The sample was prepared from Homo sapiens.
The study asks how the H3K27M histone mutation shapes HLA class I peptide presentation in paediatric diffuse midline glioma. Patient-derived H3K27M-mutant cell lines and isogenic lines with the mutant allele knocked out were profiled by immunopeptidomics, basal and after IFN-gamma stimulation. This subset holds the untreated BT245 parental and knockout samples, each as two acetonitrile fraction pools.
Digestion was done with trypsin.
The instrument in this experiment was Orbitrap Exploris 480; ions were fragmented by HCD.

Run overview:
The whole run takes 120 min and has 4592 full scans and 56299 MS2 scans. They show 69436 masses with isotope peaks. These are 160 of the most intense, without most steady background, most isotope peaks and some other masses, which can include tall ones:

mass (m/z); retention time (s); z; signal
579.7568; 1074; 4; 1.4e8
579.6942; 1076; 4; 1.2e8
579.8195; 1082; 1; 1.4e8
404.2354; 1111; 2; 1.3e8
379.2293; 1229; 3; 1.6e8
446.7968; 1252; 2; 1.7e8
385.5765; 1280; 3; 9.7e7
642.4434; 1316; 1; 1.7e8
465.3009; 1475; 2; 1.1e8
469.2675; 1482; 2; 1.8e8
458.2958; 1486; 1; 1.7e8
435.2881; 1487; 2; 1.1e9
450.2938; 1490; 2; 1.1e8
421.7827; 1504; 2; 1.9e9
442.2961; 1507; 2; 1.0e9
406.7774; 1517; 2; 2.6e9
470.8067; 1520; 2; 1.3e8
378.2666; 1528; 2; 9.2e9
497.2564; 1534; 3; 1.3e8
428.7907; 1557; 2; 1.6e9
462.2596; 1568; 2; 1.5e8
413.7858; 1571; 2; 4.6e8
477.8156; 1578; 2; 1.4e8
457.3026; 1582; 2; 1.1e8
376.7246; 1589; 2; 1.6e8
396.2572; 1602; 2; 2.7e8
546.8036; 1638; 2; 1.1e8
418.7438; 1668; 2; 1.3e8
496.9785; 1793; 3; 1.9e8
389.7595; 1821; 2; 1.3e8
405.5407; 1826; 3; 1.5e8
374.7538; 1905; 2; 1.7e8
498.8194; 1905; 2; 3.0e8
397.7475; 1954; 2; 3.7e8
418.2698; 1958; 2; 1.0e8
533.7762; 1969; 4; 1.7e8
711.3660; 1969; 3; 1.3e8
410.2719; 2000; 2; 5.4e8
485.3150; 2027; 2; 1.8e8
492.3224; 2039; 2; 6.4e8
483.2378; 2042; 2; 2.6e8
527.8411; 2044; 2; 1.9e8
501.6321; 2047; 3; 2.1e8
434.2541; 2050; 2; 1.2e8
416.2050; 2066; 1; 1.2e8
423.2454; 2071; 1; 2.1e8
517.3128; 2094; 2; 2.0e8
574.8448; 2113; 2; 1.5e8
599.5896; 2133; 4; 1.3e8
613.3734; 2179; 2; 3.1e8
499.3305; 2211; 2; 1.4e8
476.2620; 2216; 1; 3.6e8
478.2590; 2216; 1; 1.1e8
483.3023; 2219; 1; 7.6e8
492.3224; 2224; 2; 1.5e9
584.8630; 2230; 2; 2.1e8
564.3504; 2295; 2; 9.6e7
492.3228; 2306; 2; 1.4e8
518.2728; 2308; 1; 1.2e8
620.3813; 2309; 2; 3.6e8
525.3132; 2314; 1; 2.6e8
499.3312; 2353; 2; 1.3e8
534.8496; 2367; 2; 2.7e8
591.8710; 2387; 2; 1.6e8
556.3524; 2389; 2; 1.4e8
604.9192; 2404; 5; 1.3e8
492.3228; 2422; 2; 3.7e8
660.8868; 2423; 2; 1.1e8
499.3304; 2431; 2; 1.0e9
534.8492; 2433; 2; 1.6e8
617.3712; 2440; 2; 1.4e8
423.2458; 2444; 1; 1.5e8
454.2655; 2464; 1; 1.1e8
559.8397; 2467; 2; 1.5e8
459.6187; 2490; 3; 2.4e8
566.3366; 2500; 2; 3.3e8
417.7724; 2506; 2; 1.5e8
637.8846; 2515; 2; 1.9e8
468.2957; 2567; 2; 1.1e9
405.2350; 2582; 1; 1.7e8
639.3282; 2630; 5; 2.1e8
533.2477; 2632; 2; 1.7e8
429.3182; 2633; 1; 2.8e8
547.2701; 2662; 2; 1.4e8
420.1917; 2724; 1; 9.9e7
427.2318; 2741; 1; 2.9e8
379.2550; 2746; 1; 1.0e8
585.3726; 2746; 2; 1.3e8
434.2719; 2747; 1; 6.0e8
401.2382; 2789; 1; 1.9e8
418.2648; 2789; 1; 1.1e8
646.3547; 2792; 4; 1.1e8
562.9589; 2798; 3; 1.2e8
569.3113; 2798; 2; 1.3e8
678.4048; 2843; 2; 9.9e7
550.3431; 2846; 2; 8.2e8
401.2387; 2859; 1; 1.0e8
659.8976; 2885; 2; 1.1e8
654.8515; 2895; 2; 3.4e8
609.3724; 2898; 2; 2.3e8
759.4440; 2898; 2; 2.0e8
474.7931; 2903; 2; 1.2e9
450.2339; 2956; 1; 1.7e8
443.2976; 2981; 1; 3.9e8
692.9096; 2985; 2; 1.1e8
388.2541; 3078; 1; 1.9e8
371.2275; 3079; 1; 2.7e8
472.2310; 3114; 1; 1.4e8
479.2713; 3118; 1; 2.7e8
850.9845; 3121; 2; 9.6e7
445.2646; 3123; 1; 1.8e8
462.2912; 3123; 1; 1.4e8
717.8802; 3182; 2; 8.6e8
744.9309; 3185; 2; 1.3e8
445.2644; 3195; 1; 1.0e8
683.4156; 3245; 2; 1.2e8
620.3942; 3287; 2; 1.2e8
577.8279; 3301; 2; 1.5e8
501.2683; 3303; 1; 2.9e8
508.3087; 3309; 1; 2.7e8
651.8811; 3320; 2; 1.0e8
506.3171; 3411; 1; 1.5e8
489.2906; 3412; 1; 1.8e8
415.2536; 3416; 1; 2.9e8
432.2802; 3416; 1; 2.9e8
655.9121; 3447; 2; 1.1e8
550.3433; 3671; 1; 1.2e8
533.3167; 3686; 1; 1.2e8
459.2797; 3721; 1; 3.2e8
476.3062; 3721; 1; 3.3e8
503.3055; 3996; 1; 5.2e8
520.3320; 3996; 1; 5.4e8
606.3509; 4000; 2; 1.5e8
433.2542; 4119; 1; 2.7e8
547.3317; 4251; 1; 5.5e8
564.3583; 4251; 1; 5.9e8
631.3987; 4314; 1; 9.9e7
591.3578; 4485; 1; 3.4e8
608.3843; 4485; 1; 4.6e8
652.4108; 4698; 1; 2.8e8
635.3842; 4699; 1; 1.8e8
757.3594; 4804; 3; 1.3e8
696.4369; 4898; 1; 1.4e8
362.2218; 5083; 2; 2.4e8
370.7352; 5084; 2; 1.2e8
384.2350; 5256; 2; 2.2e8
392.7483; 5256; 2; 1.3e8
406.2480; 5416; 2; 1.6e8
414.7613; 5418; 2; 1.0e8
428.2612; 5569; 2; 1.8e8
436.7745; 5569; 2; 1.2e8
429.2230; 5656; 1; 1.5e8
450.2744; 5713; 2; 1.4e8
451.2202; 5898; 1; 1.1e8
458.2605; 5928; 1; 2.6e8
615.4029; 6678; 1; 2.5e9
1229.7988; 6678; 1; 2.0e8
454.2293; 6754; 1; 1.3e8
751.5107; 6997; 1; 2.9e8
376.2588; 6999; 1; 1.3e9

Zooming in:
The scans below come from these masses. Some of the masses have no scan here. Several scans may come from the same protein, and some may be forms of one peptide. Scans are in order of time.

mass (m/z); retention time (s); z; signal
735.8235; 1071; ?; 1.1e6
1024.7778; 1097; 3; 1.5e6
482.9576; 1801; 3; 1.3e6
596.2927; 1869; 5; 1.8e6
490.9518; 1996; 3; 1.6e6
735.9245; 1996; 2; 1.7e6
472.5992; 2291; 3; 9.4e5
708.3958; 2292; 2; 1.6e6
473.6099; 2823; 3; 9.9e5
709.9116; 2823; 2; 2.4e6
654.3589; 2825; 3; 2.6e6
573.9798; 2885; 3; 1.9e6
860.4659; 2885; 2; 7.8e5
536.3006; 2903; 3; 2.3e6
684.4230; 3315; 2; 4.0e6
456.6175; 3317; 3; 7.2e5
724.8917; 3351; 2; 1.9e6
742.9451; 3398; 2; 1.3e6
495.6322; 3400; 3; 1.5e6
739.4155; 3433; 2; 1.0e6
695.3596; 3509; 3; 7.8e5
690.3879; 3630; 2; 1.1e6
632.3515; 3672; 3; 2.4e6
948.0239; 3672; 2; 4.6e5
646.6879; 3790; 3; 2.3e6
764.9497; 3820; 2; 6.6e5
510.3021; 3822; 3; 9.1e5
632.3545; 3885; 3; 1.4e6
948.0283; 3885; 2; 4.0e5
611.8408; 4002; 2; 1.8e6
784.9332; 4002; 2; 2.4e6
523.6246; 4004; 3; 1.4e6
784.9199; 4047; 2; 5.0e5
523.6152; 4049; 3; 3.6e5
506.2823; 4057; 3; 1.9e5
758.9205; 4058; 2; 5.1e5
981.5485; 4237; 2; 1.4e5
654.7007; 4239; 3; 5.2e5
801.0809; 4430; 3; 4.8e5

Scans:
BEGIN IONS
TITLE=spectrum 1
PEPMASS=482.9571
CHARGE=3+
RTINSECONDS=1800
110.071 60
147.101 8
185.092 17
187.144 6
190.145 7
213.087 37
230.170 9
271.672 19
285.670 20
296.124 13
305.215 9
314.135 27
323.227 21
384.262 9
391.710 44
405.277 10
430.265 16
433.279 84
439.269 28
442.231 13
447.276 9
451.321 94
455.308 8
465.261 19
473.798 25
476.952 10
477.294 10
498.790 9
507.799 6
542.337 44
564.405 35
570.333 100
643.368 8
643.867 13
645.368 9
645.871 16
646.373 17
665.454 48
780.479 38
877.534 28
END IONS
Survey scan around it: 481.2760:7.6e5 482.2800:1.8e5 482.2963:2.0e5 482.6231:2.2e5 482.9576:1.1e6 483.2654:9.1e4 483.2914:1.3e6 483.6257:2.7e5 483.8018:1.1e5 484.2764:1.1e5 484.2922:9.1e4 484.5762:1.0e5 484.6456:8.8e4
Candidate: [+304.2071]-QHPDTLK[+304.2071] [high, 99%]
From: Nebulin (NEB, P20929)
Assigned peaks: 110.071 (Imm-H); 185.092 (int. PD-CO); 213.087 (int. PD); 285.670 (b2^2); 296.124 (int. PDT-H2O); 305.215 (tag ion); 314.135 (int. PDT); 391.710 (b4^2); 405.277 (a1); 430.265 (y5-H2O^2); 439.269 (y5^2); 442.231 (b5^2); 451.321 (y1); 476.952 (precursor-H2O^3); 477.294 (precursor-H2O^3 13C); 507.799 (y6^2); 542.337 (a2); 564.405 (y2); 570.333 (b2); 665.454 (y3); 780.479 (y4); 877.534 (y5)

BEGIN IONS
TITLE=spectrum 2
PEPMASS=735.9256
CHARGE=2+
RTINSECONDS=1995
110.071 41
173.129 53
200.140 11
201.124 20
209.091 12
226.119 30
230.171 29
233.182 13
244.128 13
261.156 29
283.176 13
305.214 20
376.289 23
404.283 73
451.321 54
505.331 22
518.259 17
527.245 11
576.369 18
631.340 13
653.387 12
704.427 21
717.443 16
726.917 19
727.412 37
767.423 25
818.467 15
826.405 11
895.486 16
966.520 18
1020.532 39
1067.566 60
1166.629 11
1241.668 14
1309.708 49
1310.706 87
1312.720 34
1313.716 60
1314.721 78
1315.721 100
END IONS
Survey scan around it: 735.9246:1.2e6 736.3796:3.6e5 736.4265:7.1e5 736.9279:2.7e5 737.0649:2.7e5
Candidate: [+304.2071]-VTAQNSDK[+304.2071] [high, 99%]
From: Nebulin (NEB, P20929)
Assigned peaks: 305.214 (tag ion); 376.289 (a1); 404.283 (b1); 451.321 (y1); 505.331 (b2); 576.369 (b3); 704.427 (b4); 726.917 (precursor-H2O^2); 727.412 (precursor-NH3^2); 767.423 (y4); 818.467 (b5); 895.486 (y5); 966.520 (y6); 1020.532 (b7); 1067.566 (y7)

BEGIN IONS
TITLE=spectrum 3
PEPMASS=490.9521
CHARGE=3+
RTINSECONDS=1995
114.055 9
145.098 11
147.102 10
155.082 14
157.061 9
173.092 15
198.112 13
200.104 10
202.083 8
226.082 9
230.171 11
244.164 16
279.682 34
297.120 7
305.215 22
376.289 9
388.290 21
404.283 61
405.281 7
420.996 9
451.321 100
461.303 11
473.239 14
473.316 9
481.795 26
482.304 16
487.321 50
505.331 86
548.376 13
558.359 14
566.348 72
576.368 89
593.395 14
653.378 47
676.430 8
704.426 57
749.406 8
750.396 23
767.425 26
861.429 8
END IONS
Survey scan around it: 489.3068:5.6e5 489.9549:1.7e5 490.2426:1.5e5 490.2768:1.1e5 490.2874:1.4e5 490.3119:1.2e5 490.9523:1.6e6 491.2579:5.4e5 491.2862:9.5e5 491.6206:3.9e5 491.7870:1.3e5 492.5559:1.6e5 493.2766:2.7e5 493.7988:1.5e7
The same neutral mass as scan 2, in a different charge state and at about the same time. Recurring here: scan 2's b1, b2, b3, b4, y1 and y4.
Candidate: [+304.2071]-VTAQNSDK[+304.2071] [high, 99%]
From: Nebulin (NEB, P20929)
Assigned peaks: 145.098 (int. TA-CO); 155.082 (int. TA-H2O); 173.092 (int. TA); 200.104 (int. AQ); 202.083 (int. NS); 305.215 (tag ion); 376.289 (a1); 404.283 (b1); 405.281 (b1 13C); 451.321 (y1); 487.321 (b2-H2O); 505.331 (b2); 548.376 (a3); 558.359 (b3-H2O); 566.348 (y2); 576.368 (b3); 653.378 (y3); 676.430 (a4); 704.426 (b4); 749.406 (y4-H2O); 750.396 (y4-NH3); 767.425 (y4)

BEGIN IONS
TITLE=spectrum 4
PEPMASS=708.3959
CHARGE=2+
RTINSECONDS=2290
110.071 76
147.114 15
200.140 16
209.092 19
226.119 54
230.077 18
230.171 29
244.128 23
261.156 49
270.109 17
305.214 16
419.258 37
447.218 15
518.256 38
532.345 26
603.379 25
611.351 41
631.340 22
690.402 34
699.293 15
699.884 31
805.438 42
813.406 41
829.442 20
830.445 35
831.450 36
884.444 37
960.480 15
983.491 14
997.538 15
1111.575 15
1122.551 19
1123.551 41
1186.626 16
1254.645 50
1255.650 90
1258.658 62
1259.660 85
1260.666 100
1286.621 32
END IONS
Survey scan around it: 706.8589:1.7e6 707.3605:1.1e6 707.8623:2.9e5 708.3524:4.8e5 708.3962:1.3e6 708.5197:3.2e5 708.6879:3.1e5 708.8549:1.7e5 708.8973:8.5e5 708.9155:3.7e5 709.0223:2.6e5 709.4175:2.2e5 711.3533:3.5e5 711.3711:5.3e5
Candidate: [+304.2071]-NIASDC[+57.0215]K[+304.2071] [high, 99%]
From: Nebulin (NEB, P20929)
Assigned peaks: 305.214 (tag ion); 419.258 (b1); 532.345 (b2); 603.379 (b3); 611.351 (y2); 690.402 (b4); 699.884 (precursor-NH3^2); 805.438 (b5); 813.406 (y4); 884.444 (y5); 997.538 (y6)

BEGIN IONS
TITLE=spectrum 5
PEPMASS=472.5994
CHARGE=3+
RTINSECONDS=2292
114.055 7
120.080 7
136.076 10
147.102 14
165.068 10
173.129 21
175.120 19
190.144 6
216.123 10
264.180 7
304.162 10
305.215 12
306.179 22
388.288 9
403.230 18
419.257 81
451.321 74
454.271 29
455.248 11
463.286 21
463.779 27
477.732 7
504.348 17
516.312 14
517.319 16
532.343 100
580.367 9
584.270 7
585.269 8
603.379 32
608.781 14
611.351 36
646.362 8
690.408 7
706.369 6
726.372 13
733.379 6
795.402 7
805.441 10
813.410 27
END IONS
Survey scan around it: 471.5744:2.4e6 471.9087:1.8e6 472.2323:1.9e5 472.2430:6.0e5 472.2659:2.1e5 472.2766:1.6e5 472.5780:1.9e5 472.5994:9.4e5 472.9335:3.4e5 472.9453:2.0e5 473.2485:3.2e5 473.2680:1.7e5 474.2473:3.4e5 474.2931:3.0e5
The same neutral mass as scan 4, in a different charge state and at about the same time. The peaks in common include that scan's b1, b2, b3, b4, b5, y2 and y4.
Candidate: [+304.2071]-NIASDC[+57.0215]K[+304.2071] [high, 99%]
From: Nebulin (NEB, P20929)
Assigned peaks: 305.215 (tag ion); 306.179 (y2^2); 419.257 (b1); 451.321 (y1); 504.348 (a2); 532.343 (b2); 603.379 (b3); 611.351 (y2); 690.408 (b4); 726.372 (y3); 795.402 (y4-H2O); 805.441 (b5); 813.410 (y4)

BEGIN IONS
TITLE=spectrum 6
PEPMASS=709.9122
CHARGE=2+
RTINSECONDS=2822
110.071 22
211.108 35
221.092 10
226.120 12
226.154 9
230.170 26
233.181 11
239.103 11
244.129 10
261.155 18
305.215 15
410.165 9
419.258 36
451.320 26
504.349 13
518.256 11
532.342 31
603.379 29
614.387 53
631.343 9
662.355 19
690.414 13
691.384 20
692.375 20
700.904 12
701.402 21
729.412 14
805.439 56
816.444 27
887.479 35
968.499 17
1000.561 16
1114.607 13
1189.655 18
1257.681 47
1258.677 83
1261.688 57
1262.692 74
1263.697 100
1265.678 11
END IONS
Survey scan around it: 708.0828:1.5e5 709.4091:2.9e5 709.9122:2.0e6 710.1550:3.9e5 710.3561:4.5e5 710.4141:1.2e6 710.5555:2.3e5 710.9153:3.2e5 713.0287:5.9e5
Candidate: [+304.2071]-NIASDYK[+304.2071] [high, 99%]
From: Nebulin (NEB, P20929)
Assigned peaks: 305.215 (tag ion); 419.258 (b1); 451.320 (y1); 504.349 (a2); 532.342 (b2); 603.379 (b3); 614.387 (y2); 690.414 (b4); 700.904 (precursor-H2O^2); 701.402 (precursor-NH3^2); 729.412 (y3); 805.439 (b5); 816.444 (y4); 887.479 (y5); 968.499 (b6); 1000.561 (y6)

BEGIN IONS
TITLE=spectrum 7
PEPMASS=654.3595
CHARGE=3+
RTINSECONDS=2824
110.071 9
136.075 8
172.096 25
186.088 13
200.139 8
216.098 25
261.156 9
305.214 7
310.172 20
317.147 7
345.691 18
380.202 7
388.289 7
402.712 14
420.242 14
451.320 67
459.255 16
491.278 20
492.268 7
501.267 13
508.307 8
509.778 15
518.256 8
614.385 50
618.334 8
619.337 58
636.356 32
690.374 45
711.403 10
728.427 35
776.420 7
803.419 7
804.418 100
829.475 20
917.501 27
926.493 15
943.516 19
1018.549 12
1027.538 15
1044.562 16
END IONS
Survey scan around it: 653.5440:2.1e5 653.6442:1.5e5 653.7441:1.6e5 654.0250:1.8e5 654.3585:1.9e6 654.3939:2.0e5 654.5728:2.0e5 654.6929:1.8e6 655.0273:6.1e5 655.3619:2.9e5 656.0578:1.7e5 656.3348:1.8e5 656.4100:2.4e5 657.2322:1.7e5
Candidate: [+304.2071]-DAQANITNTNYK[+304.2071] [high, 99%]
From: Nebulin (NEB, P20929)
Assigned peaks: 136.075 (Imm-Y); 186.088 (int. AN); 216.098 (int. TN); 305.214 (tag ion); 317.147 (int. TNT); 420.242 (b1); 451.320 (y1); 491.278 (b2); 614.385 (y2); 619.337 (b3); 636.356 (y8^2); 690.374 (b4); 711.403 (y3-NH3); 728.427 (y3); 776.420 (a5); 804.418 (b5); 829.475 (y4); 917.501 (b6); 926.493 (y5-NH3); 943.516 (y5); 1018.549 (b7); 1027.538 (y6-NH3); 1044.562 (y6)

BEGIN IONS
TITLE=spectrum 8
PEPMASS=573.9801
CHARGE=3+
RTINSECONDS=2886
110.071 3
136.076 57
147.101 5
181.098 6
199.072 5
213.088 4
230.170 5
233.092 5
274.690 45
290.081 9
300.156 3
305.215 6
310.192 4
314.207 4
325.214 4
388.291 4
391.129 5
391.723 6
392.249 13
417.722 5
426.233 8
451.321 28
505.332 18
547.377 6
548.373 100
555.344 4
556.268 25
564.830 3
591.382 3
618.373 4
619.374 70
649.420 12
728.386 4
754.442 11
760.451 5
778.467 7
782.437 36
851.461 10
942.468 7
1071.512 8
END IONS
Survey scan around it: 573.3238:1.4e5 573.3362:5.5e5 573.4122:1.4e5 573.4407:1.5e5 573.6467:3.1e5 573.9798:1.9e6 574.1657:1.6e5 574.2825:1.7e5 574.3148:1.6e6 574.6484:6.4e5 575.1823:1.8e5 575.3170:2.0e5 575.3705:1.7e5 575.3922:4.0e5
Candidate: [+304.2071]-SINYC[+57.0215]ETPK[+304.2071] [high, 99%]
From: Nebulin (NEB, P20929)
Assigned peaks: 136.076 (Imm-Y); 274.690 (y2^2); 290.081 (int. C[+57.0215]E); 305.215 (tag ion); 325.214 (y3^2); 391.129 (int. C[+57.0215]ET); 392.249 (b1); 451.321 (y1); 505.332 (b2); 548.373 (y2); 591.382 (a3); 619.374 (b3); 649.420 (y3); 754.442 (a4); 760.451 (y4-H2O); 778.467 (y4); 782.437 (b4); 942.468 (b5); 1071.512 (b6)

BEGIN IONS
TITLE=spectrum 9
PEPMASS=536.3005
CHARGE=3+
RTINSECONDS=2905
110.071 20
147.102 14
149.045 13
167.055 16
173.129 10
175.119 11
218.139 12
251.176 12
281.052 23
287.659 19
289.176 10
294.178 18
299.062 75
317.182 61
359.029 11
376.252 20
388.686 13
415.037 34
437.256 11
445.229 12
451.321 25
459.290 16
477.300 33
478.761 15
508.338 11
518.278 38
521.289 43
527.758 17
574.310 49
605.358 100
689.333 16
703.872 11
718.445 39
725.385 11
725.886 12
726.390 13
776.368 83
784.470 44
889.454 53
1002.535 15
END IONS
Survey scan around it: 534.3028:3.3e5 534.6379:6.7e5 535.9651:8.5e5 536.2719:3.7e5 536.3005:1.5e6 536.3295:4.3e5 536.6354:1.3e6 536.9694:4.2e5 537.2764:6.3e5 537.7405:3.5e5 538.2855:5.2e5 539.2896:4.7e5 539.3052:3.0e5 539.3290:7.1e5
Candidate: [+304.2071]-ATQILSDHVYR [high, 99%]
From: Nebulin (NEB, P20929)
Assigned peaks: 110.071 (Imm-H); 175.119 (y1); 287.659 (y4^2); 376.252 (b1); 388.686 (y6^2); 437.256 (y3); 445.229 (y7^2); 459.290 (b2-H2O); 477.300 (b2); 574.310 (y4); 605.358 (b3); 689.333 (y5); 718.445 (b4); 776.368 (y6); 889.454 (y7); 1002.535 (y8)

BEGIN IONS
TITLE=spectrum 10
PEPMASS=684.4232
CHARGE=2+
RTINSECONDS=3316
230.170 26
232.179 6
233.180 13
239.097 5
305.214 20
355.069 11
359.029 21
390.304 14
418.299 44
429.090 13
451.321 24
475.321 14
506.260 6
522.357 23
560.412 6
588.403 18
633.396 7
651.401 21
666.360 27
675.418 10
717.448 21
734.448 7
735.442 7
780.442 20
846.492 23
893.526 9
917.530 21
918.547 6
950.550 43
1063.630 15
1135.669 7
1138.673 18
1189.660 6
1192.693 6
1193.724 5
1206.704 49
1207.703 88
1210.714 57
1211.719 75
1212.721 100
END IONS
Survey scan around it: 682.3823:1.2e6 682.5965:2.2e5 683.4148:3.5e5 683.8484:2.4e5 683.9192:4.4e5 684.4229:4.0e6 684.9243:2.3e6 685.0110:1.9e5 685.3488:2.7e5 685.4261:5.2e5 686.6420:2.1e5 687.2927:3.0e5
Candidate: [+304.2071]-LGLEEAK[+304.2071] [high, 99%]
From: Nebulin (NEB, P20929)
Assigned peaks: 305.214 (tag ion); 390.304 (a1); 418.299 (b1); 451.321 (y1); 475.321 (b2); 522.357 (y2); 560.412 (a3); 588.403 (b3); 633.396 (y3-H2O); 651.401 (y3); 675.418 (precursor-H2O^2); 717.448 (b4); 780.442 (y4); 846.492 (b5); 893.526 (y5); 917.530 (b6); 918.547 (b6 13C); 950.550 (y6)

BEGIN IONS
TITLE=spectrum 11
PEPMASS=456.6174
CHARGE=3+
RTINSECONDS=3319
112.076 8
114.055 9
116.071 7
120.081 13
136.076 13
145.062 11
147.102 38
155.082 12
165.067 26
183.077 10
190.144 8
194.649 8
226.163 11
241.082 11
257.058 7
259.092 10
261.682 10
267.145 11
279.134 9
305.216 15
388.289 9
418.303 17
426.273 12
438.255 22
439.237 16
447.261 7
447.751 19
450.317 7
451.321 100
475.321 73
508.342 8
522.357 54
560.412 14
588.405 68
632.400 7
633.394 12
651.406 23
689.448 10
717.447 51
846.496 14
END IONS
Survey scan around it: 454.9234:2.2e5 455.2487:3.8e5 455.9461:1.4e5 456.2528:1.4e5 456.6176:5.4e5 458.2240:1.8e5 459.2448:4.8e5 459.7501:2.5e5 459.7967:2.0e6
Same neutral mass as scan 10, in a different charge state and at about the same time. Recurring here: scan 10's b1, b2, b3, b4, b5, y1, y2 and y3.
Candidate: [+304.2071]-LGLEEAK[+304.2071] [high, 99%]
From: Nebulin (NEB, P20929)
Assigned peaks: 226.163 (y1^2); 241.082 (int. EE-H2O); 259.092 (int. EE); 261.682 (y2^2); 305.216 (tag ion); 418.303 (b1); 438.255 (y5-H2O^2); 447.261 (y5^2); 451.321 (y1); 475.321 (b2); 522.357 (y2); 560.412 (a3); 588.405 (b3); 633.394 (y3-H2O); 651.406 (y3); 689.448 (a4); 717.447 (b4); 846.496 (b5)

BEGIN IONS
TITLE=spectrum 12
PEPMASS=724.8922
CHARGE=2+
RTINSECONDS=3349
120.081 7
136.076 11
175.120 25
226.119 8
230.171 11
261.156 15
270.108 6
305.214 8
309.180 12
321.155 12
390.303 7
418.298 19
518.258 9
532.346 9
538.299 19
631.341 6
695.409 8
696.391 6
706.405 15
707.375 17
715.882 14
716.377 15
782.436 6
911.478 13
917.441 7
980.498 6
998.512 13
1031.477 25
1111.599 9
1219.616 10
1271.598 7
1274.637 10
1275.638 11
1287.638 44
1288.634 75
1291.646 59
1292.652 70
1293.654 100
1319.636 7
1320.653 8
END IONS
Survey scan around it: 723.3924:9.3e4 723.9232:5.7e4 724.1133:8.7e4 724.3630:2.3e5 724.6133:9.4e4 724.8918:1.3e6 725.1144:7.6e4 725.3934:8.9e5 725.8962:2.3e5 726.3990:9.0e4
Candidate: [+304.2071]-INYSESLYR [high, 99%]
From: Nebulin (NEB, P20929)
Assigned peaks: 136.076 (Imm-Y); 175.120 (y1); 305.214 (tag ion); 321.155 (y2-NH3); 390.303 (a1); 418.298 (b1); 532.346 (b2); 538.299 (y4); 695.409 (b3); 715.882 (precursor-H2O^2); 716.377 (precursor-NH3^2); 782.436 (b4); 911.478 (b5); 917.441 (y7); 980.498 (b6-H2O); 998.512 (b6); 1031.477 (y8); 1111.599 (b7)

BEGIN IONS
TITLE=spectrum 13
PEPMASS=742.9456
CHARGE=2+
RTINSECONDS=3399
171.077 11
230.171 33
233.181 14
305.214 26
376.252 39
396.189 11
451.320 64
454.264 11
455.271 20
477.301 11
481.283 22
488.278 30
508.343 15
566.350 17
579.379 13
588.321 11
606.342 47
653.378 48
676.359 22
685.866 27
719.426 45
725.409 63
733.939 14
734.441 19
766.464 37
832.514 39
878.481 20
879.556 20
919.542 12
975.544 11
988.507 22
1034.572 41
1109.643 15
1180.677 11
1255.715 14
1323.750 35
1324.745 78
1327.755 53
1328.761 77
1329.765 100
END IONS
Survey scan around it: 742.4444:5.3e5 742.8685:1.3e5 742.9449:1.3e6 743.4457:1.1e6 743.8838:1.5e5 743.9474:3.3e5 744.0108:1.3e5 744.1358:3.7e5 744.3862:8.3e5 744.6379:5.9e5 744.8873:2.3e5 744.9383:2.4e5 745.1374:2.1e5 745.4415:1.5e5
Candidate: [+304.2071]-ATEILSDK[+304.2071] [high, 99%]
From: Nebulin (NEB, P20929)
Assigned peaks: 305.214 (tag ion); 376.252 (b1); 451.320 (y1); 477.301 (b2); 566.350 (y2); 606.342 (b3); 653.378 (y3); 719.426 (b4); 733.939 (precursor-H2O^2); 734.441 (precursor-NH3^2); 766.464 (y4); 832.514 (b5); 879.556 (y5); 919.542 (b6); 1034.572 (b7); 1109.643 (y7)

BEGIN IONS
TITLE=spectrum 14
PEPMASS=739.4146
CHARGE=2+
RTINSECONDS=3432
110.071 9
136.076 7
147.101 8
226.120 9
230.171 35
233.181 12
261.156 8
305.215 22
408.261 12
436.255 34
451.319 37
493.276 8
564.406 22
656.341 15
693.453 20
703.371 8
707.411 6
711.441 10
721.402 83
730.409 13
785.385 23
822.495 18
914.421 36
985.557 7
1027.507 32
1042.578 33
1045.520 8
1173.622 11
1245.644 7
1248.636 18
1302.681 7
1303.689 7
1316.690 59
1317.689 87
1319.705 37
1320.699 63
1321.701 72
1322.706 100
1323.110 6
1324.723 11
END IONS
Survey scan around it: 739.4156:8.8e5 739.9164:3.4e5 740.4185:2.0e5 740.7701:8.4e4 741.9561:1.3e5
Candidate: [+304.2071]-MGYEELK[+304.2071] [high, 99%]
From: Nebulin (NEB, P20929)
Assigned peaks: 136.076 (Imm-Y); 305.215 (tag ion); 408.261 (a1); 436.255 (b1); 451.319 (y1); 493.276 (b2); 564.406 (y2); 656.341 (b3); 693.453 (y3); 730.409 (precursor-H2O^2); 785.385 (b4); 822.495 (y4); 914.421 (b5); 985.557 (y5); 1027.507 (b6); 1042.578 (y6)

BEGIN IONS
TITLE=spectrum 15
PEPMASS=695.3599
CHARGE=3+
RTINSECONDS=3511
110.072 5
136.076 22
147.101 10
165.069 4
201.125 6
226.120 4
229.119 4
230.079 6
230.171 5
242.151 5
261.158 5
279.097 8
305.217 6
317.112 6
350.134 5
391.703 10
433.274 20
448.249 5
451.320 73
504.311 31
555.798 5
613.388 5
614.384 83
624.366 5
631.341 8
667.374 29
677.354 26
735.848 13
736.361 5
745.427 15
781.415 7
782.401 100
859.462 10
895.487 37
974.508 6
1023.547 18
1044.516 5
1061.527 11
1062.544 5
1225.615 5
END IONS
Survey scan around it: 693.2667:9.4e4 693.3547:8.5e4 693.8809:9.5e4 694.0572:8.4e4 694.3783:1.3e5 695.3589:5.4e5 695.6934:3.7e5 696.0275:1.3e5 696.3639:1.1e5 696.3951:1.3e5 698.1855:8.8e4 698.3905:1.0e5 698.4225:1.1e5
Candidate: [+304.2071]-QAYDLQSDNMYK[+304.2071] [high, 99%]
From: Nebulin (NEB, P20929)
Assigned peaks: 136.076 (Imm-Y); 201.125 (int. DL-CO); 229.119 (int. DL); 230.079 (int. DN); 242.151 (int. LQ); 279.097 (int. YD); 305.217 (tag ion); 317.112 (int. SDN); 350.134 (int. AYD); 433.274 (b1); 451.320 (y1); 504.311 (b2); 614.384 (y2); 667.374 (b3); 745.427 (y3); 782.401 (b4); 859.462 (y4); 895.487 (b5); 974.508 (y5); 1023.547 (b6); 1061.527 (y6); 1062.544 (y6 13C); 1225.615 (b8)

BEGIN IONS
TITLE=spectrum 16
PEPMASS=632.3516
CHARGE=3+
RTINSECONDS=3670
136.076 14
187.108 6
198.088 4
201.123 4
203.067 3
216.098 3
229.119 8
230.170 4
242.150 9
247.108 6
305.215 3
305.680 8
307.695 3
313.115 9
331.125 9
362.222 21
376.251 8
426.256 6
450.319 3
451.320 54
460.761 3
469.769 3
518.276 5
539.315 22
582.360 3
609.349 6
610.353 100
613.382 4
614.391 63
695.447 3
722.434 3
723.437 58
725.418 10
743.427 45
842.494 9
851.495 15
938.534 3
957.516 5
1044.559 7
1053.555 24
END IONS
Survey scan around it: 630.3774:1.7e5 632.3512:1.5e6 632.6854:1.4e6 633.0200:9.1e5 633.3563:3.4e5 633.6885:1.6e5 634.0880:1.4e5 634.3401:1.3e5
Candidate: [+304.2071]-AYALQSDVEYK[+304.2071] [high, 99%]
From: Nebulin (NEB, P20929)
Assigned peaks: 136.076 (Imm-Y); 198.088 (int. QS-H2O); 201.123 (int. VE-CO); 203.067 (int. SD); 216.098 (int. QS); 229.119 (int. VE); 242.150 (int. LQ); 305.215 (tag ion); 307.695 (y2^2); 313.115 (int. QSD-H2O); 331.125 (int. QSD); 376.251 (b1); 451.320 (y1); 539.315 (b2); 582.360 (a3); 610.353 (b3); 695.447 (a4); 723.437 (b4); 725.418 (y3-H2O); 743.427 (y3); 842.494 (y4); 851.495 (b5); 938.534 (b6); 957.516 (y5); 1044.559 (y6); 1053.555 (b7)

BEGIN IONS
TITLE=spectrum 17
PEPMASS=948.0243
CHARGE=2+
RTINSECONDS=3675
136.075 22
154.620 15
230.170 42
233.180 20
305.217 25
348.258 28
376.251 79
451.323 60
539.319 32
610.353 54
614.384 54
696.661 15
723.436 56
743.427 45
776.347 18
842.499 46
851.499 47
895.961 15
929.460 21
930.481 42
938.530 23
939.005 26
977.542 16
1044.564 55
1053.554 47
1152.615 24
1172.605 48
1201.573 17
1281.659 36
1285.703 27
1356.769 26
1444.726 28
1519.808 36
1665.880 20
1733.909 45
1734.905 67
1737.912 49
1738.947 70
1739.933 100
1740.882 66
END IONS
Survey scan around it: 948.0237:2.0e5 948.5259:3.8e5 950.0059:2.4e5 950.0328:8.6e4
Same neutral mass as scan 16, in a different charge state and at about the same time. The peaks in common include scan 16's b4, b5, b6, b7, y1, y3, y4 and y6.
Candidate: [+304.2071]-AYALQSDVEYK[+304.2071] [high, 99%]
From: Nebulin (NEB, P20929)
Assigned peaks: 136.075 (Imm-Y); 305.217 (tag ion); 348.258 (a1); 376.251 (b1); 451.323 (y1); 539.319 (b2); 610.353 (b3); 614.384 (y2); 723.436 (b4); 743.427 (y3); 842.499 (y4); 851.499 (b5); 938.530 (b6); 939.005 (precursor-H2O^2); 1044.564 (y6); 1053.554 (b7); 1152.615 (b8); 1172.605 (y7); 1281.659 (b9); 1285.703 (y8); 1444.726 (b10); 1519.808 (y10)

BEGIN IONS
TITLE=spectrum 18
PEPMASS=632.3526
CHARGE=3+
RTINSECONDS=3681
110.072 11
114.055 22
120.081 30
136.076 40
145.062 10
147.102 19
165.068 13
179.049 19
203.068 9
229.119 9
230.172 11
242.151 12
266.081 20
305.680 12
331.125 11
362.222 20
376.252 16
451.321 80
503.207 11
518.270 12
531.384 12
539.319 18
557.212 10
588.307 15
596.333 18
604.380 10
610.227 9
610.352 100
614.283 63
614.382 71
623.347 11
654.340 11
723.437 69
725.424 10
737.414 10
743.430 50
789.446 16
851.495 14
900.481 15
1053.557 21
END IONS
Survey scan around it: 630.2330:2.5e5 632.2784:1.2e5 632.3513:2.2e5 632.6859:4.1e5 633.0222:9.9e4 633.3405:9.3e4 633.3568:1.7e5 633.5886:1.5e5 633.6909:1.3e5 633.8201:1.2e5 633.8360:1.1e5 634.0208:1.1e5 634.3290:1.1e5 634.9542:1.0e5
The same neutral mass as scan 17, at another charge and at about the same time. Shared peaks include scan 17's b2, b3, b4, b5, b7, y1, y2 and y3.
Candidate: [+304.2071]-AYALQSDVEYK[+304.2071] [high, 99%]
From: Nebulin (NEB, P20929)
Assigned peaks: 136.076 (Imm-Y); 203.068 (int. SD); 229.119 (int. VE); 242.151 (int. LQ); 331.125 (int. QSD); 376.252 (b1); 451.321 (y1); 539.319 (b2); 610.352 (b3); 614.382 (y2); 723.437 (b4); 725.424 (y3-H2O); 743.430 (y3); 851.495 (b5); 1053.557 (b7)

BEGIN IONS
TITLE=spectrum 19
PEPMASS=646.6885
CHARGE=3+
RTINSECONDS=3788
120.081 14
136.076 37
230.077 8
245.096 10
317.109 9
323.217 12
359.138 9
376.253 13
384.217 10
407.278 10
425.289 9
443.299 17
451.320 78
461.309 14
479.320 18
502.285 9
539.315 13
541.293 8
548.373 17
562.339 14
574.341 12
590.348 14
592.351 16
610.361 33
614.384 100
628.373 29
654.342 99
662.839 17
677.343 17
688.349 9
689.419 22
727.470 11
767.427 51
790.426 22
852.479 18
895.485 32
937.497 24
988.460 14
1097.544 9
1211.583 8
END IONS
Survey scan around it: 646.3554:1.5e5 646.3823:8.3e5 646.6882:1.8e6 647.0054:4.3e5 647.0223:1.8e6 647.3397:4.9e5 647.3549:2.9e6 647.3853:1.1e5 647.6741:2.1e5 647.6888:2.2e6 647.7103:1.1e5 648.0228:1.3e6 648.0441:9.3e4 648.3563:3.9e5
Candidate: [+304.2071]-AYDLQSDNLYK[+304.2071] [low, 50%]; else [+304.2071]-AYDLQSDNIYK[+304.2071] [low, 50%]
From: Nebulin (NEB, P20929)
Assigned peaks (first sequence): 136.076 (Imm-Y); 230.077 (int. DN); 317.109 (int. SDN); 376.253 (b1); 451.320 (y1); 539.315 (b2); 614.384 (y2); 654.342 (b3); 727.470 (y3); 767.427 (b4); 895.485 (b5); 1097.544 (b7); 1211.583 (b8)
Probable second peptide in the scan: [+304.2071]-LGDVYVNDAFGTAHR (3+), giving 541.293 (y5); 590.348 (b3); 688.349 (y6); 689.419 (b4); 852.479 (b5); 988.460 (y9)

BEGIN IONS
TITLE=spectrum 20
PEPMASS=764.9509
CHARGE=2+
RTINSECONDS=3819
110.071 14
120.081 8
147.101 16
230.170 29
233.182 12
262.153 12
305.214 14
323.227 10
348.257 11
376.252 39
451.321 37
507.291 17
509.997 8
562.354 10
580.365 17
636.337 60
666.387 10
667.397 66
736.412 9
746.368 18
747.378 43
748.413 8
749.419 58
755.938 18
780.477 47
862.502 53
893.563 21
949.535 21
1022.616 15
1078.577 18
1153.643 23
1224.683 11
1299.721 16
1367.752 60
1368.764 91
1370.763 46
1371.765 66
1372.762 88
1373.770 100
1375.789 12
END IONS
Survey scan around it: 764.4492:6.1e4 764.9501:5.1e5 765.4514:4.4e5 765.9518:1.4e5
Candidate: [+304.2071]-AMEIISEK[+304.2071] [high, 99%]
From: Nebulin (NEB, P20929)
Assigned peaks: 305.214 (tag ion); 348.257 (a1); 376.252 (b1); 451.321 (y1); 507.291 (b2); 562.354 (y2-H2O); 580.365 (y2); 636.337 (b3); 667.397 (y3); 749.419 (b4); 755.938 (precursor-H2O^2); 780.477 (y4); 862.502 (b5); 893.563 (y5); 949.535 (b6); 1022.616 (y6); 1078.577 (b7); 1153.643 (y7)

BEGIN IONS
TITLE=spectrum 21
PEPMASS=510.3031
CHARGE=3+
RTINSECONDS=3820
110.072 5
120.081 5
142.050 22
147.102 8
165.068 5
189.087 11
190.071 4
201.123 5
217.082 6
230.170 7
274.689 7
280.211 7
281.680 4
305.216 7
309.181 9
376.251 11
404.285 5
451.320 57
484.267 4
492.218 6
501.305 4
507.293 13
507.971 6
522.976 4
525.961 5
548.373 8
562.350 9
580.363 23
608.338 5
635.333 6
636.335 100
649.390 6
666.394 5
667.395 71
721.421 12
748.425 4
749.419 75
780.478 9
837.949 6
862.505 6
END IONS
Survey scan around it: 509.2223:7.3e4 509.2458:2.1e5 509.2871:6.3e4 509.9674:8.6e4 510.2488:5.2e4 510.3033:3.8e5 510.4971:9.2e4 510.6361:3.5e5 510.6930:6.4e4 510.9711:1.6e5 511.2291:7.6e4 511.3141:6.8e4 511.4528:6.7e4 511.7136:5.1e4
Same neutral mass as scan 20, at another charge and at about the same time. Recurring here: scan 20's b2, b3, b4, b5, y1, y2, y3 and y4.
Candidate: [+304.2071]-AMEIISEK[+304.2071] [high, 99%]
From: Nebulin (NEB, P20929)
Assigned peaks: 189.087 (int. SE-CO); 201.123 (int. IS); 217.082 (int. SE); 281.680 (y2-H2O^2); 305.216 (tag ion); 376.251 (b1); 451.320 (y1); 507.293 (b2); 562.350 (y2-H2O); 580.363 (y2); 608.338 (a3); 636.335 (b3); 649.390 (y3-H2O); 667.395 (y3); 721.421 (a4); 749.419 (b4); 780.478 (y4); 862.505 (b5)

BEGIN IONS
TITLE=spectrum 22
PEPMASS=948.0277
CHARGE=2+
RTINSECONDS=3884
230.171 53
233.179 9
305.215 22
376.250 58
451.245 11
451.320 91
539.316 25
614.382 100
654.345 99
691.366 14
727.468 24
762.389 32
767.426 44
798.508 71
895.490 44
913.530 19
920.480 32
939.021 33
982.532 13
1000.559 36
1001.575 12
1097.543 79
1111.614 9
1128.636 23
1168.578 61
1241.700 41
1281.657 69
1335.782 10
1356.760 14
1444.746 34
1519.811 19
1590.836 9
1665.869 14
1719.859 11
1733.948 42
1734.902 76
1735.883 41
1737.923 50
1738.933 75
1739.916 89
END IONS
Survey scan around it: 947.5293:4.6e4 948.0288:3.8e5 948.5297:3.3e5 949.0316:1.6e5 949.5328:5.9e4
Candidate: [+304.2071]-AYDLQSDAIYK[+304.2071] [low, 50%]; else [+304.2071]-AYDLQSDALYK[+304.2071] [low, 50%]
From: Nebulin (NEB, P20929)
Assigned peaks (first sequence): 305.215 (tag ion); 376.250 (b1); 451.320 (y1); 539.316 (b2); 614.382 (y2); 654.345 (b3); 727.468 (y3); 767.426 (b4); 798.508 (y4); 895.490 (b5); 913.530 (y5); 939.021 (precursor-H2O^2); 982.532 (b6); 1000.559 (y6); 1001.575 (y6 13C); 1097.543 (b7); 1111.614 (y7-NH3); 1128.636 (y7); 1168.578 (b8); 1241.700 (y8); 1281.657 (b9); 1356.760 (y9); 1444.746 (b10); 1519.811 (y10)

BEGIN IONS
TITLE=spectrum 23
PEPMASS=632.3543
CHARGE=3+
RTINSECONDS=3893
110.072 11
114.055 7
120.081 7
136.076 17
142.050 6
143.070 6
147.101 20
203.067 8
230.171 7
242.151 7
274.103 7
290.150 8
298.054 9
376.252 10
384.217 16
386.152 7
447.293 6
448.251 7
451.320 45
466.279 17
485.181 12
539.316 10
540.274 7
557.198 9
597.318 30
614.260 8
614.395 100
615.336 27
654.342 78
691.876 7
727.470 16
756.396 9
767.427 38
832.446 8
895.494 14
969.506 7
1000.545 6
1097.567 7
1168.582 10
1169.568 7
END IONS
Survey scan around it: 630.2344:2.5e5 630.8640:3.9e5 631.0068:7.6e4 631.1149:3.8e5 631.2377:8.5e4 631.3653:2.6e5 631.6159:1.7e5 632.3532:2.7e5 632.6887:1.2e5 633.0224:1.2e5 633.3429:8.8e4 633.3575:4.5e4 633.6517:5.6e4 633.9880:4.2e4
Candidate: [+304.2071]-AYDLQSDAIYK[+304.2071] [low, 50%]; else [+304.2071]-AYDLQSDALYK[+304.2071] [low, 50%]
From: Nebulin (NEB, P20929)
Assigned peaks (first sequence): 136.076 (Imm-Y); 203.067 (int. SD); 242.151 (int. LQ); 274.103 (int. SDA); 376.252 (b1); 451.320 (y1); 539.316 (b2); 654.342 (b3); 727.470 (y3); 767.427 (b4); 895.494 (b5); 1168.582 (b8); 1169.568 (b8 13C)

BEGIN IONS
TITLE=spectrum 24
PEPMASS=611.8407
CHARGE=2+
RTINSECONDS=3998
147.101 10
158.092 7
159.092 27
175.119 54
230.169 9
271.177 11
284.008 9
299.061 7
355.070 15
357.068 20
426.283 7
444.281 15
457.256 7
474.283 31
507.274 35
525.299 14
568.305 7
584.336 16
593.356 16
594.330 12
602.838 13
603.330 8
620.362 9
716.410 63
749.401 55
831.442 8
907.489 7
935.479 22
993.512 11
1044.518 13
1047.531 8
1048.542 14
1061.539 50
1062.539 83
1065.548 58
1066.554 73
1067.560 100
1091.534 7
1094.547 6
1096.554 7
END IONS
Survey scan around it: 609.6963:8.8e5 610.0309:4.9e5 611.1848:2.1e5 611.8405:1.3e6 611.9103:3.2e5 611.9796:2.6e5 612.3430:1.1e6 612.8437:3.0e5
Candidate: [+304.2071]-SDLEWLR [high, 99%]
From: Nebulin (NEB, P20929)
Assigned peaks: 158.092 (y1-NH3); 159.092 (Imm-W); 175.119 (y1); 271.177 (y2-NH3); 457.256 (y3-NH3); 474.283 (y3); 507.274 (b2); 602.838 (precursor-H2O^2); 603.330 (y4); 620.362 (b3); 716.410 (y5); 749.401 (b4); 831.442 (y6); 907.489 (a5); 935.479 (b5)

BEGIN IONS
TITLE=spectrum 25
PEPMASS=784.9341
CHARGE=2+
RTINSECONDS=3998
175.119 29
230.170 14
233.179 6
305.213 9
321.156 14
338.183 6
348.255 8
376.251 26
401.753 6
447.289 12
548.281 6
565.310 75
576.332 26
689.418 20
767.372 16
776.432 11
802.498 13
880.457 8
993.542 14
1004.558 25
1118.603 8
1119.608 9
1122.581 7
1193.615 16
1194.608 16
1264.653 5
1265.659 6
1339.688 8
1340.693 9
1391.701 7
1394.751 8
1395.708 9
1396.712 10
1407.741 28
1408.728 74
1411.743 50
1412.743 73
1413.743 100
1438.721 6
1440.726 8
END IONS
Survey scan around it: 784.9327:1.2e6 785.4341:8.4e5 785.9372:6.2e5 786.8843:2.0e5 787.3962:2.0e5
Candidate: [+304.2071]-AAEILSDNIYR [high, 99%]
From: Nebulin (NEB, P20929)
Assigned peaks: 175.119 (y1); 305.213 (tag ion); 321.156 (y2-NH3); 338.183 (y2); 348.255 (a1); 376.251 (b1); 447.289 (b2); 548.281 (y4-NH3); 565.310 (y4); 576.332 (b3); 689.418 (b4); 767.372 (y6); 802.498 (b5); 880.457 (y7); 993.542 (y8); 1004.558 (b7); 1118.603 (b8); 1119.608 (b8 13C); 1122.581 (y9); 1193.615 (y10); 1194.608 (y10 13C); 1394.751 (b10)

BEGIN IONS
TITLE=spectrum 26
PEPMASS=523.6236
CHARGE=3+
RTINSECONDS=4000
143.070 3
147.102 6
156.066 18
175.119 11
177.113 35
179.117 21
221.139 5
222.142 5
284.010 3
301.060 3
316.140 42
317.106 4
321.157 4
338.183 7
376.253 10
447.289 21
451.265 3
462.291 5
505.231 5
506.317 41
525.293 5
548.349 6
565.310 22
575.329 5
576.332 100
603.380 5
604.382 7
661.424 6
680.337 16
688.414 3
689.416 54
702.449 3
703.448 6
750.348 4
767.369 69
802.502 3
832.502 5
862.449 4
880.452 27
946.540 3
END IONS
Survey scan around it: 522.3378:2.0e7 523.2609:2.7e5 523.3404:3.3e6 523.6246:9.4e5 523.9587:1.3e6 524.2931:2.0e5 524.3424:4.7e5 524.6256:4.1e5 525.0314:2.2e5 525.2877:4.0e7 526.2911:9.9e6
The same neutral mass as scan 25, in a different charge state and at about the same time. Recurring here: scan 25's b3, b4, b5, y1, y2, y4, y6 and y7.
Candidate: [+304.2071]-AAEILSDNIYR [high, 99%]
From: Nebulin (NEB, P20929)
Assigned peaks: 175.119 (y1); 317.106 (int. SDN); 321.157 (y2-NH3); 338.183 (y2); 376.253 (b1); 447.289 (b2); 451.265 (y3); 565.310 (y4); 576.332 (b3); 661.424 (a4); 680.337 (y5); 689.416 (b4); 750.348 (y6-NH3); 767.369 (y6); 802.502 (b5); 862.449 (y7-H2O); 880.452 (y7)

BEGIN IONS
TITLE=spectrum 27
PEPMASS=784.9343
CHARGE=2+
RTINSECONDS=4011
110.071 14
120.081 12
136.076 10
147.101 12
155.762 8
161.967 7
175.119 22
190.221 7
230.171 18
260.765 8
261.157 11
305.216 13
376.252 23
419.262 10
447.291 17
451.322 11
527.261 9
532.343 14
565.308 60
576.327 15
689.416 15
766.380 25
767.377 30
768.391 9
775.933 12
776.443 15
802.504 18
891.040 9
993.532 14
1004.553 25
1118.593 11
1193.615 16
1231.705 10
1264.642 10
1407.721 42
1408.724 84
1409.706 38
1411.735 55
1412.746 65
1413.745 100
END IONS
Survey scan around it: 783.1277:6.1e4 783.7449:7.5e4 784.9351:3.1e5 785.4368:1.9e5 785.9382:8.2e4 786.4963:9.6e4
The same precursor as scan 25 and at about the same time. Shared peaks include scan 25's b5, b7, b8, y1, y4, y6, y8 and y10.
Candidate: [+304.2071]-AAEILSDNIYR [high, 99%]
From: Nebulin (NEB, P20929)
Assigned peaks: 136.076 (Imm-Y); 175.119 (y1); 305.216 (tag ion); 376.252 (b1); 447.291 (b2); 565.308 (y4); 576.327 (b3); 689.416 (b4); 767.377 (y6); 768.391 (y6 13C); 775.933 (precursor-H2O^2); 776.443 (precursor-NH3^2); 802.504 (b5); 993.532 (y8); 1004.553 (b7); 1118.593 (b8); 1193.615 (y10); 1231.705 (b9)

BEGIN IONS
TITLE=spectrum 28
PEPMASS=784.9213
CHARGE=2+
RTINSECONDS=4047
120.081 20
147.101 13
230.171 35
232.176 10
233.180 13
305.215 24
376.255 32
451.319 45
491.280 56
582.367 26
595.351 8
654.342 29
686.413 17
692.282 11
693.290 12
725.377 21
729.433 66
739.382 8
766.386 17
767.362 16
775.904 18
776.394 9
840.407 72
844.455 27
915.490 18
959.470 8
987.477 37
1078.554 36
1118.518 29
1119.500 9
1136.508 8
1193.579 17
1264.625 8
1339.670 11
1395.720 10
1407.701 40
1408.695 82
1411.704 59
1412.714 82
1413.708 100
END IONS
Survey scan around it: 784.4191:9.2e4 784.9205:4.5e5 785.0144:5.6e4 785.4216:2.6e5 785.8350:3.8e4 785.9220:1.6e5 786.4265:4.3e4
Candidate: [+304.2071]-ADYADFMK[+304.2071] [high, 99%]
From: Nebulin (NEB, P20929)
Assigned peaks: 120.081 (Imm-F); 305.215 (tag ion); 376.255 (b1); 451.319 (y1); 491.280 (b2); 582.367 (y2); 654.342 (b3); 725.377 (b4); 729.433 (y3); 775.904 (precursor-H2O^2); 776.394 (precursor-NH3^2); 840.407 (b5); 844.455 (y4); 915.490 (y5); 959.470 (a6); 987.477 (b6); 1078.554 (y6); 1118.518 (b7); 1193.579 (y7)

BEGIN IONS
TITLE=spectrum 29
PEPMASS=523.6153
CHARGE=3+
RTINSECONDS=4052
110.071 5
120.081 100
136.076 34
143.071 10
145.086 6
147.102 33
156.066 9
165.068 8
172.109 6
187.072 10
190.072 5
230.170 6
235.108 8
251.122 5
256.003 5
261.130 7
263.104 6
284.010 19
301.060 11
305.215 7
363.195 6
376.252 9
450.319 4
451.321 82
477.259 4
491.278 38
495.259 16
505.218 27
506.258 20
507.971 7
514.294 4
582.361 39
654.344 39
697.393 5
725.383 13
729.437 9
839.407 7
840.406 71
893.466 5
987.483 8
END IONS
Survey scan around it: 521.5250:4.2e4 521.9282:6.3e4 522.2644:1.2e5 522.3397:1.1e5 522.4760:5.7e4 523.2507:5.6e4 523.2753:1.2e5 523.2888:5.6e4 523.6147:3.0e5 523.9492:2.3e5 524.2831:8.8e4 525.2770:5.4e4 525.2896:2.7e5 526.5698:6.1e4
The same neutral mass as scan 28, in a different charge state and at about the same time. Recurring here: scan 28's b2, b3, b4, b5, b6, y1, y2 and y3.
Candidate: [+304.2071]-ADYADFMK[+304.2071] [high, 99%]
From: Nebulin (NEB, P20929)
Assigned peaks: 120.081 (Imm-F); 136.076 (Imm-Y); 187.072 (int. AD); 235.108 (int. YA); 263.104 (int. DF); 305.215 (tag ion); 376.252 (b1); 451.321 (y1); 491.278 (b2); 582.361 (y2); 654.344 (b3); 697.393 (a4); 725.383 (b4); 729.437 (y3); 840.406 (b5); 987.483 (b6)

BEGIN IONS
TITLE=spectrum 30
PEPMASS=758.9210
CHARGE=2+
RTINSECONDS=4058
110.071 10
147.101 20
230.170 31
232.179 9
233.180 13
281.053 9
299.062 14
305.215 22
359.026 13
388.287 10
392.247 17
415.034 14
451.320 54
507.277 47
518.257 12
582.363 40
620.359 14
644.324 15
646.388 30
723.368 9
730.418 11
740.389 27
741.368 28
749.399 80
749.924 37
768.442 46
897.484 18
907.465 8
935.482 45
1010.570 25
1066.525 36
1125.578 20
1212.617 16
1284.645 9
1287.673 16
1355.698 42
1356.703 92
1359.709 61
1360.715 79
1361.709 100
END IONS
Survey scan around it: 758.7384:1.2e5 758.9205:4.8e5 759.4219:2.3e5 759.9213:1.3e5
Candidate: [+304.2071]-SDLEWMK[+304.2071] [high, 99%]
From: Nebulin (NEB, P20929)
Assigned peaks: 305.215 (tag ion); 392.247 (b1); 451.320 (y1); 507.277 (b2); 582.363 (y2); 620.359 (b3); 749.399 (b4); 749.924 (precursor-H2O^2); 768.442 (y3); 897.484 (y4); 935.482 (b5); 1010.570 (y5); 1066.525 (b6)

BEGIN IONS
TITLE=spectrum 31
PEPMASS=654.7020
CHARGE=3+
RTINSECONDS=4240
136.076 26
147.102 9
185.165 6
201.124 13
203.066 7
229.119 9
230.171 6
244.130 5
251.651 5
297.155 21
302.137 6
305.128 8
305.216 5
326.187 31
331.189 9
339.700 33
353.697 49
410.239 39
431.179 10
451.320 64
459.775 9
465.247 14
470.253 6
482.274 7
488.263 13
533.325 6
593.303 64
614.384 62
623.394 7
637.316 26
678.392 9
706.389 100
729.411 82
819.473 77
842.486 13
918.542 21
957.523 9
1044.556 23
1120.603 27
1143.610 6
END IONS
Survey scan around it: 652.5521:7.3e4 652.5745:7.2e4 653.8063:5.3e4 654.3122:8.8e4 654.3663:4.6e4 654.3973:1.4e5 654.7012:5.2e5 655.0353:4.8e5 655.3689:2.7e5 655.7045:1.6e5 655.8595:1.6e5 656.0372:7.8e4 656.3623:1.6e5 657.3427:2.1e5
Candidate: [+304.2071]-C[+57.0215]QILVSDIDYK[+304.2071] [high, 99%]
From: Nebulin (NEB, P20929)
Assigned peaks: 136.076 (Imm-Y); 201.124 (int. DI-CO); 203.066 (int. SD); 229.119 (int. DI); 302.137 (int. VSD); 305.216 (tag ion); 431.179 (int. SDID); 451.320 (y1); 465.247 (b1); 593.303 (b2); 614.384 (y2); 678.392 (a3); 706.389 (b3); 729.411 (y3); 819.473 (b4); 918.542 (b5); 957.523 (y5); 1044.556 (y6); 1120.603 (b7)

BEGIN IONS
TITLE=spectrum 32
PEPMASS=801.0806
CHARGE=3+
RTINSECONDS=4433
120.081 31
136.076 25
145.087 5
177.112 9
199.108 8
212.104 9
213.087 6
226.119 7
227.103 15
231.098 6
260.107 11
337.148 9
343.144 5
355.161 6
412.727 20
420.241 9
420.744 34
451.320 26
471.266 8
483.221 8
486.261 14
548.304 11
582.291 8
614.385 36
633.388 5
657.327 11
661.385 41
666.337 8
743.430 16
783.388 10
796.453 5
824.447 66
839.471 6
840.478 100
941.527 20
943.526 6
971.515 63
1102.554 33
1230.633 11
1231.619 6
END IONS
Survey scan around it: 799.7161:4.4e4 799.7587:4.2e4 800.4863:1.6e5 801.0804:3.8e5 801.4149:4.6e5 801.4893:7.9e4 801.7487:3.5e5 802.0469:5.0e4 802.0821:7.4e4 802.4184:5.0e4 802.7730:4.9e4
Candidate: [+304.2071]-DQIYFMQTETPEYK[+304.2071] [high, 99%]
From: Nebulin (NEB, P20929)
Assigned peaks: 120.081 (Imm-F); 136.076 (Imm-Y); 199.108 (int. TP); 213.087 (int. TE-H2O); 227.103 (int. PE); 231.098 (int. TE); 260.107 (int. MQ); 420.241 (b1); 420.744 (y4^2); 451.320 (y1); 471.266 (y5^2); 548.304 (b2); 614.385 (y2); 633.388 (a3); 661.385 (b3); 743.430 (y3); 796.453 (a4); 824.447 (b4); 840.478 (y4); 941.527 (y5); 943.526 (a5); 971.515 (b5); 1102.554 (b6)

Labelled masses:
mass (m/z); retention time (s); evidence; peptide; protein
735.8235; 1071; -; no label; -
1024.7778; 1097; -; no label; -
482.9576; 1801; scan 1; [+304.2071]-QHPDTLK[+304.2071]; NEB
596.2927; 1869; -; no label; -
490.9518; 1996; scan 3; [+304.2071]-VTAQNSDK[+304.2071]; NEB
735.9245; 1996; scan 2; [+304.2071]-VTAQNSDK[+304.2071]; NEB
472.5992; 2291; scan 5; [+304.2071]-NIASDC[+57.0215]K[+304.2071]; NEB
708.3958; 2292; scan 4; [+304.2071]-NIASDC[+57.0215]K[+304.2071]; NEB
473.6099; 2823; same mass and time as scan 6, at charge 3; [+304.2071]-NIASDYK[+304.2071]; NEB
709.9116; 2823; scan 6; [+304.2071]-NIASDYK[+304.2071]; NEB
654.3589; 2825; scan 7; [+304.2071]-DAQANITNTNYK[+304.2071]; NEB
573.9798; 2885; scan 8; [+304.2071]-SINYC[+57.0215]ETPK[+304.2071]; NEB
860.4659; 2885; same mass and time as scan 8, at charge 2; [+304.2071]-SINYC[+57.0215]ETPK[+304.2071]; NEB
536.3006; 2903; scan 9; [+304.2071]-ATQILSDHVYR; NEB
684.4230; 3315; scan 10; [+304.2071]-LGLEEAK[+304.2071]; NEB
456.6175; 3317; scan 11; [+304.2071]-LGLEEAK[+304.2071]; NEB
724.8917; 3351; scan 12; [+304.2071]-INYSESLYR; NEB
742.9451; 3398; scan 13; [+304.2071]-ATEILSDK[+304.2071]; NEB
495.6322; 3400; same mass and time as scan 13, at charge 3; [+304.2071]-ATEILSDK[+304.2071]; NEB
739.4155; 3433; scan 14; [+304.2071]-MGYEELK[+304.2071]; NEB
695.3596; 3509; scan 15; [+304.2071]-QAYDLQSDNMYK[+304.2071]; NEB
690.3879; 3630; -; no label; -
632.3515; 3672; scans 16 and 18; [+304.2071]-AYALQSDVEYK[+304.2071]; NEB
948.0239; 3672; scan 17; [+304.2071]-AYALQSDVEYK[+304.2071]; NEB
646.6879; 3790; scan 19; [+304.2071]-AYDLQSDNLYK[+304.2071] (I or L uncertain); NEB
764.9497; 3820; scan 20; [+304.2071]-AMEIISEK[+304.2071]; NEB
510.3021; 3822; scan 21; [+304.2071]-AMEIISEK[+304.2071]; NEB
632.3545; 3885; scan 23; [+304.2071]-AYDLQSDAIYK[+304.2071] (I or L uncertain); NEB
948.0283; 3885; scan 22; [+304.2071]-AYDLQSDAIYK[+304.2071] (I or L uncertain); NEB
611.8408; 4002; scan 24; [+304.2071]-SDLEWLR; NEB
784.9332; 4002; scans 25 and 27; [+304.2071]-AAEILSDNIYR; NEB
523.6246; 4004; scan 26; [+304.2071]-AAEILSDNIYR; NEB
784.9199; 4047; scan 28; [+304.2071]-ADYADFMK[+304.2071]; NEB
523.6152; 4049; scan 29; [+304.2071]-ADYADFMK[+304.2071]; NEB
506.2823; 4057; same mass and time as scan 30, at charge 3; [+304.2071]-SDLEWMK[+304.2071]; NEB
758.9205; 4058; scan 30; [+304.2071]-SDLEWMK[+304.2071]; NEB
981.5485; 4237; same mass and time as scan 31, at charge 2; [+304.2071]-C[+57.0215]QILVSDIDYK[+304.2071]; NEB
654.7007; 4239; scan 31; [+304.2071]-C[+57.0215]QILVSDIDYK[+304.2071]; NEB
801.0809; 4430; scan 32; [+304.2071]-DQIYFMQTETPEYK[+304.2071]; NEB

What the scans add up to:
- Scans 1, 2, 3, 4, 5, 6, 7, 8, 9, 10, 11, 12, 13, 14, 15, 16, 17, 18, 19, 20, 21, 22, 23, 24, 25, 26, 27, 28, 29, 30, 31 and 32: 22 peptides of Nebulin (NEB, P20929). These scans cover residues 321-334, 398-406, 449-456, 939-949, 986-992, 1325-1331, 1569-1575, 1926-1933, 1951-1958, 2127-2138, 2414-2420, 2517-2523, 2646-2656, 2681-2691, 2760-2766, 2888-2899, 2924-2931, 3410-3420, 3480-3488, 3629-3635, 3830-3840 and 3861-3871 of its 8525 residues.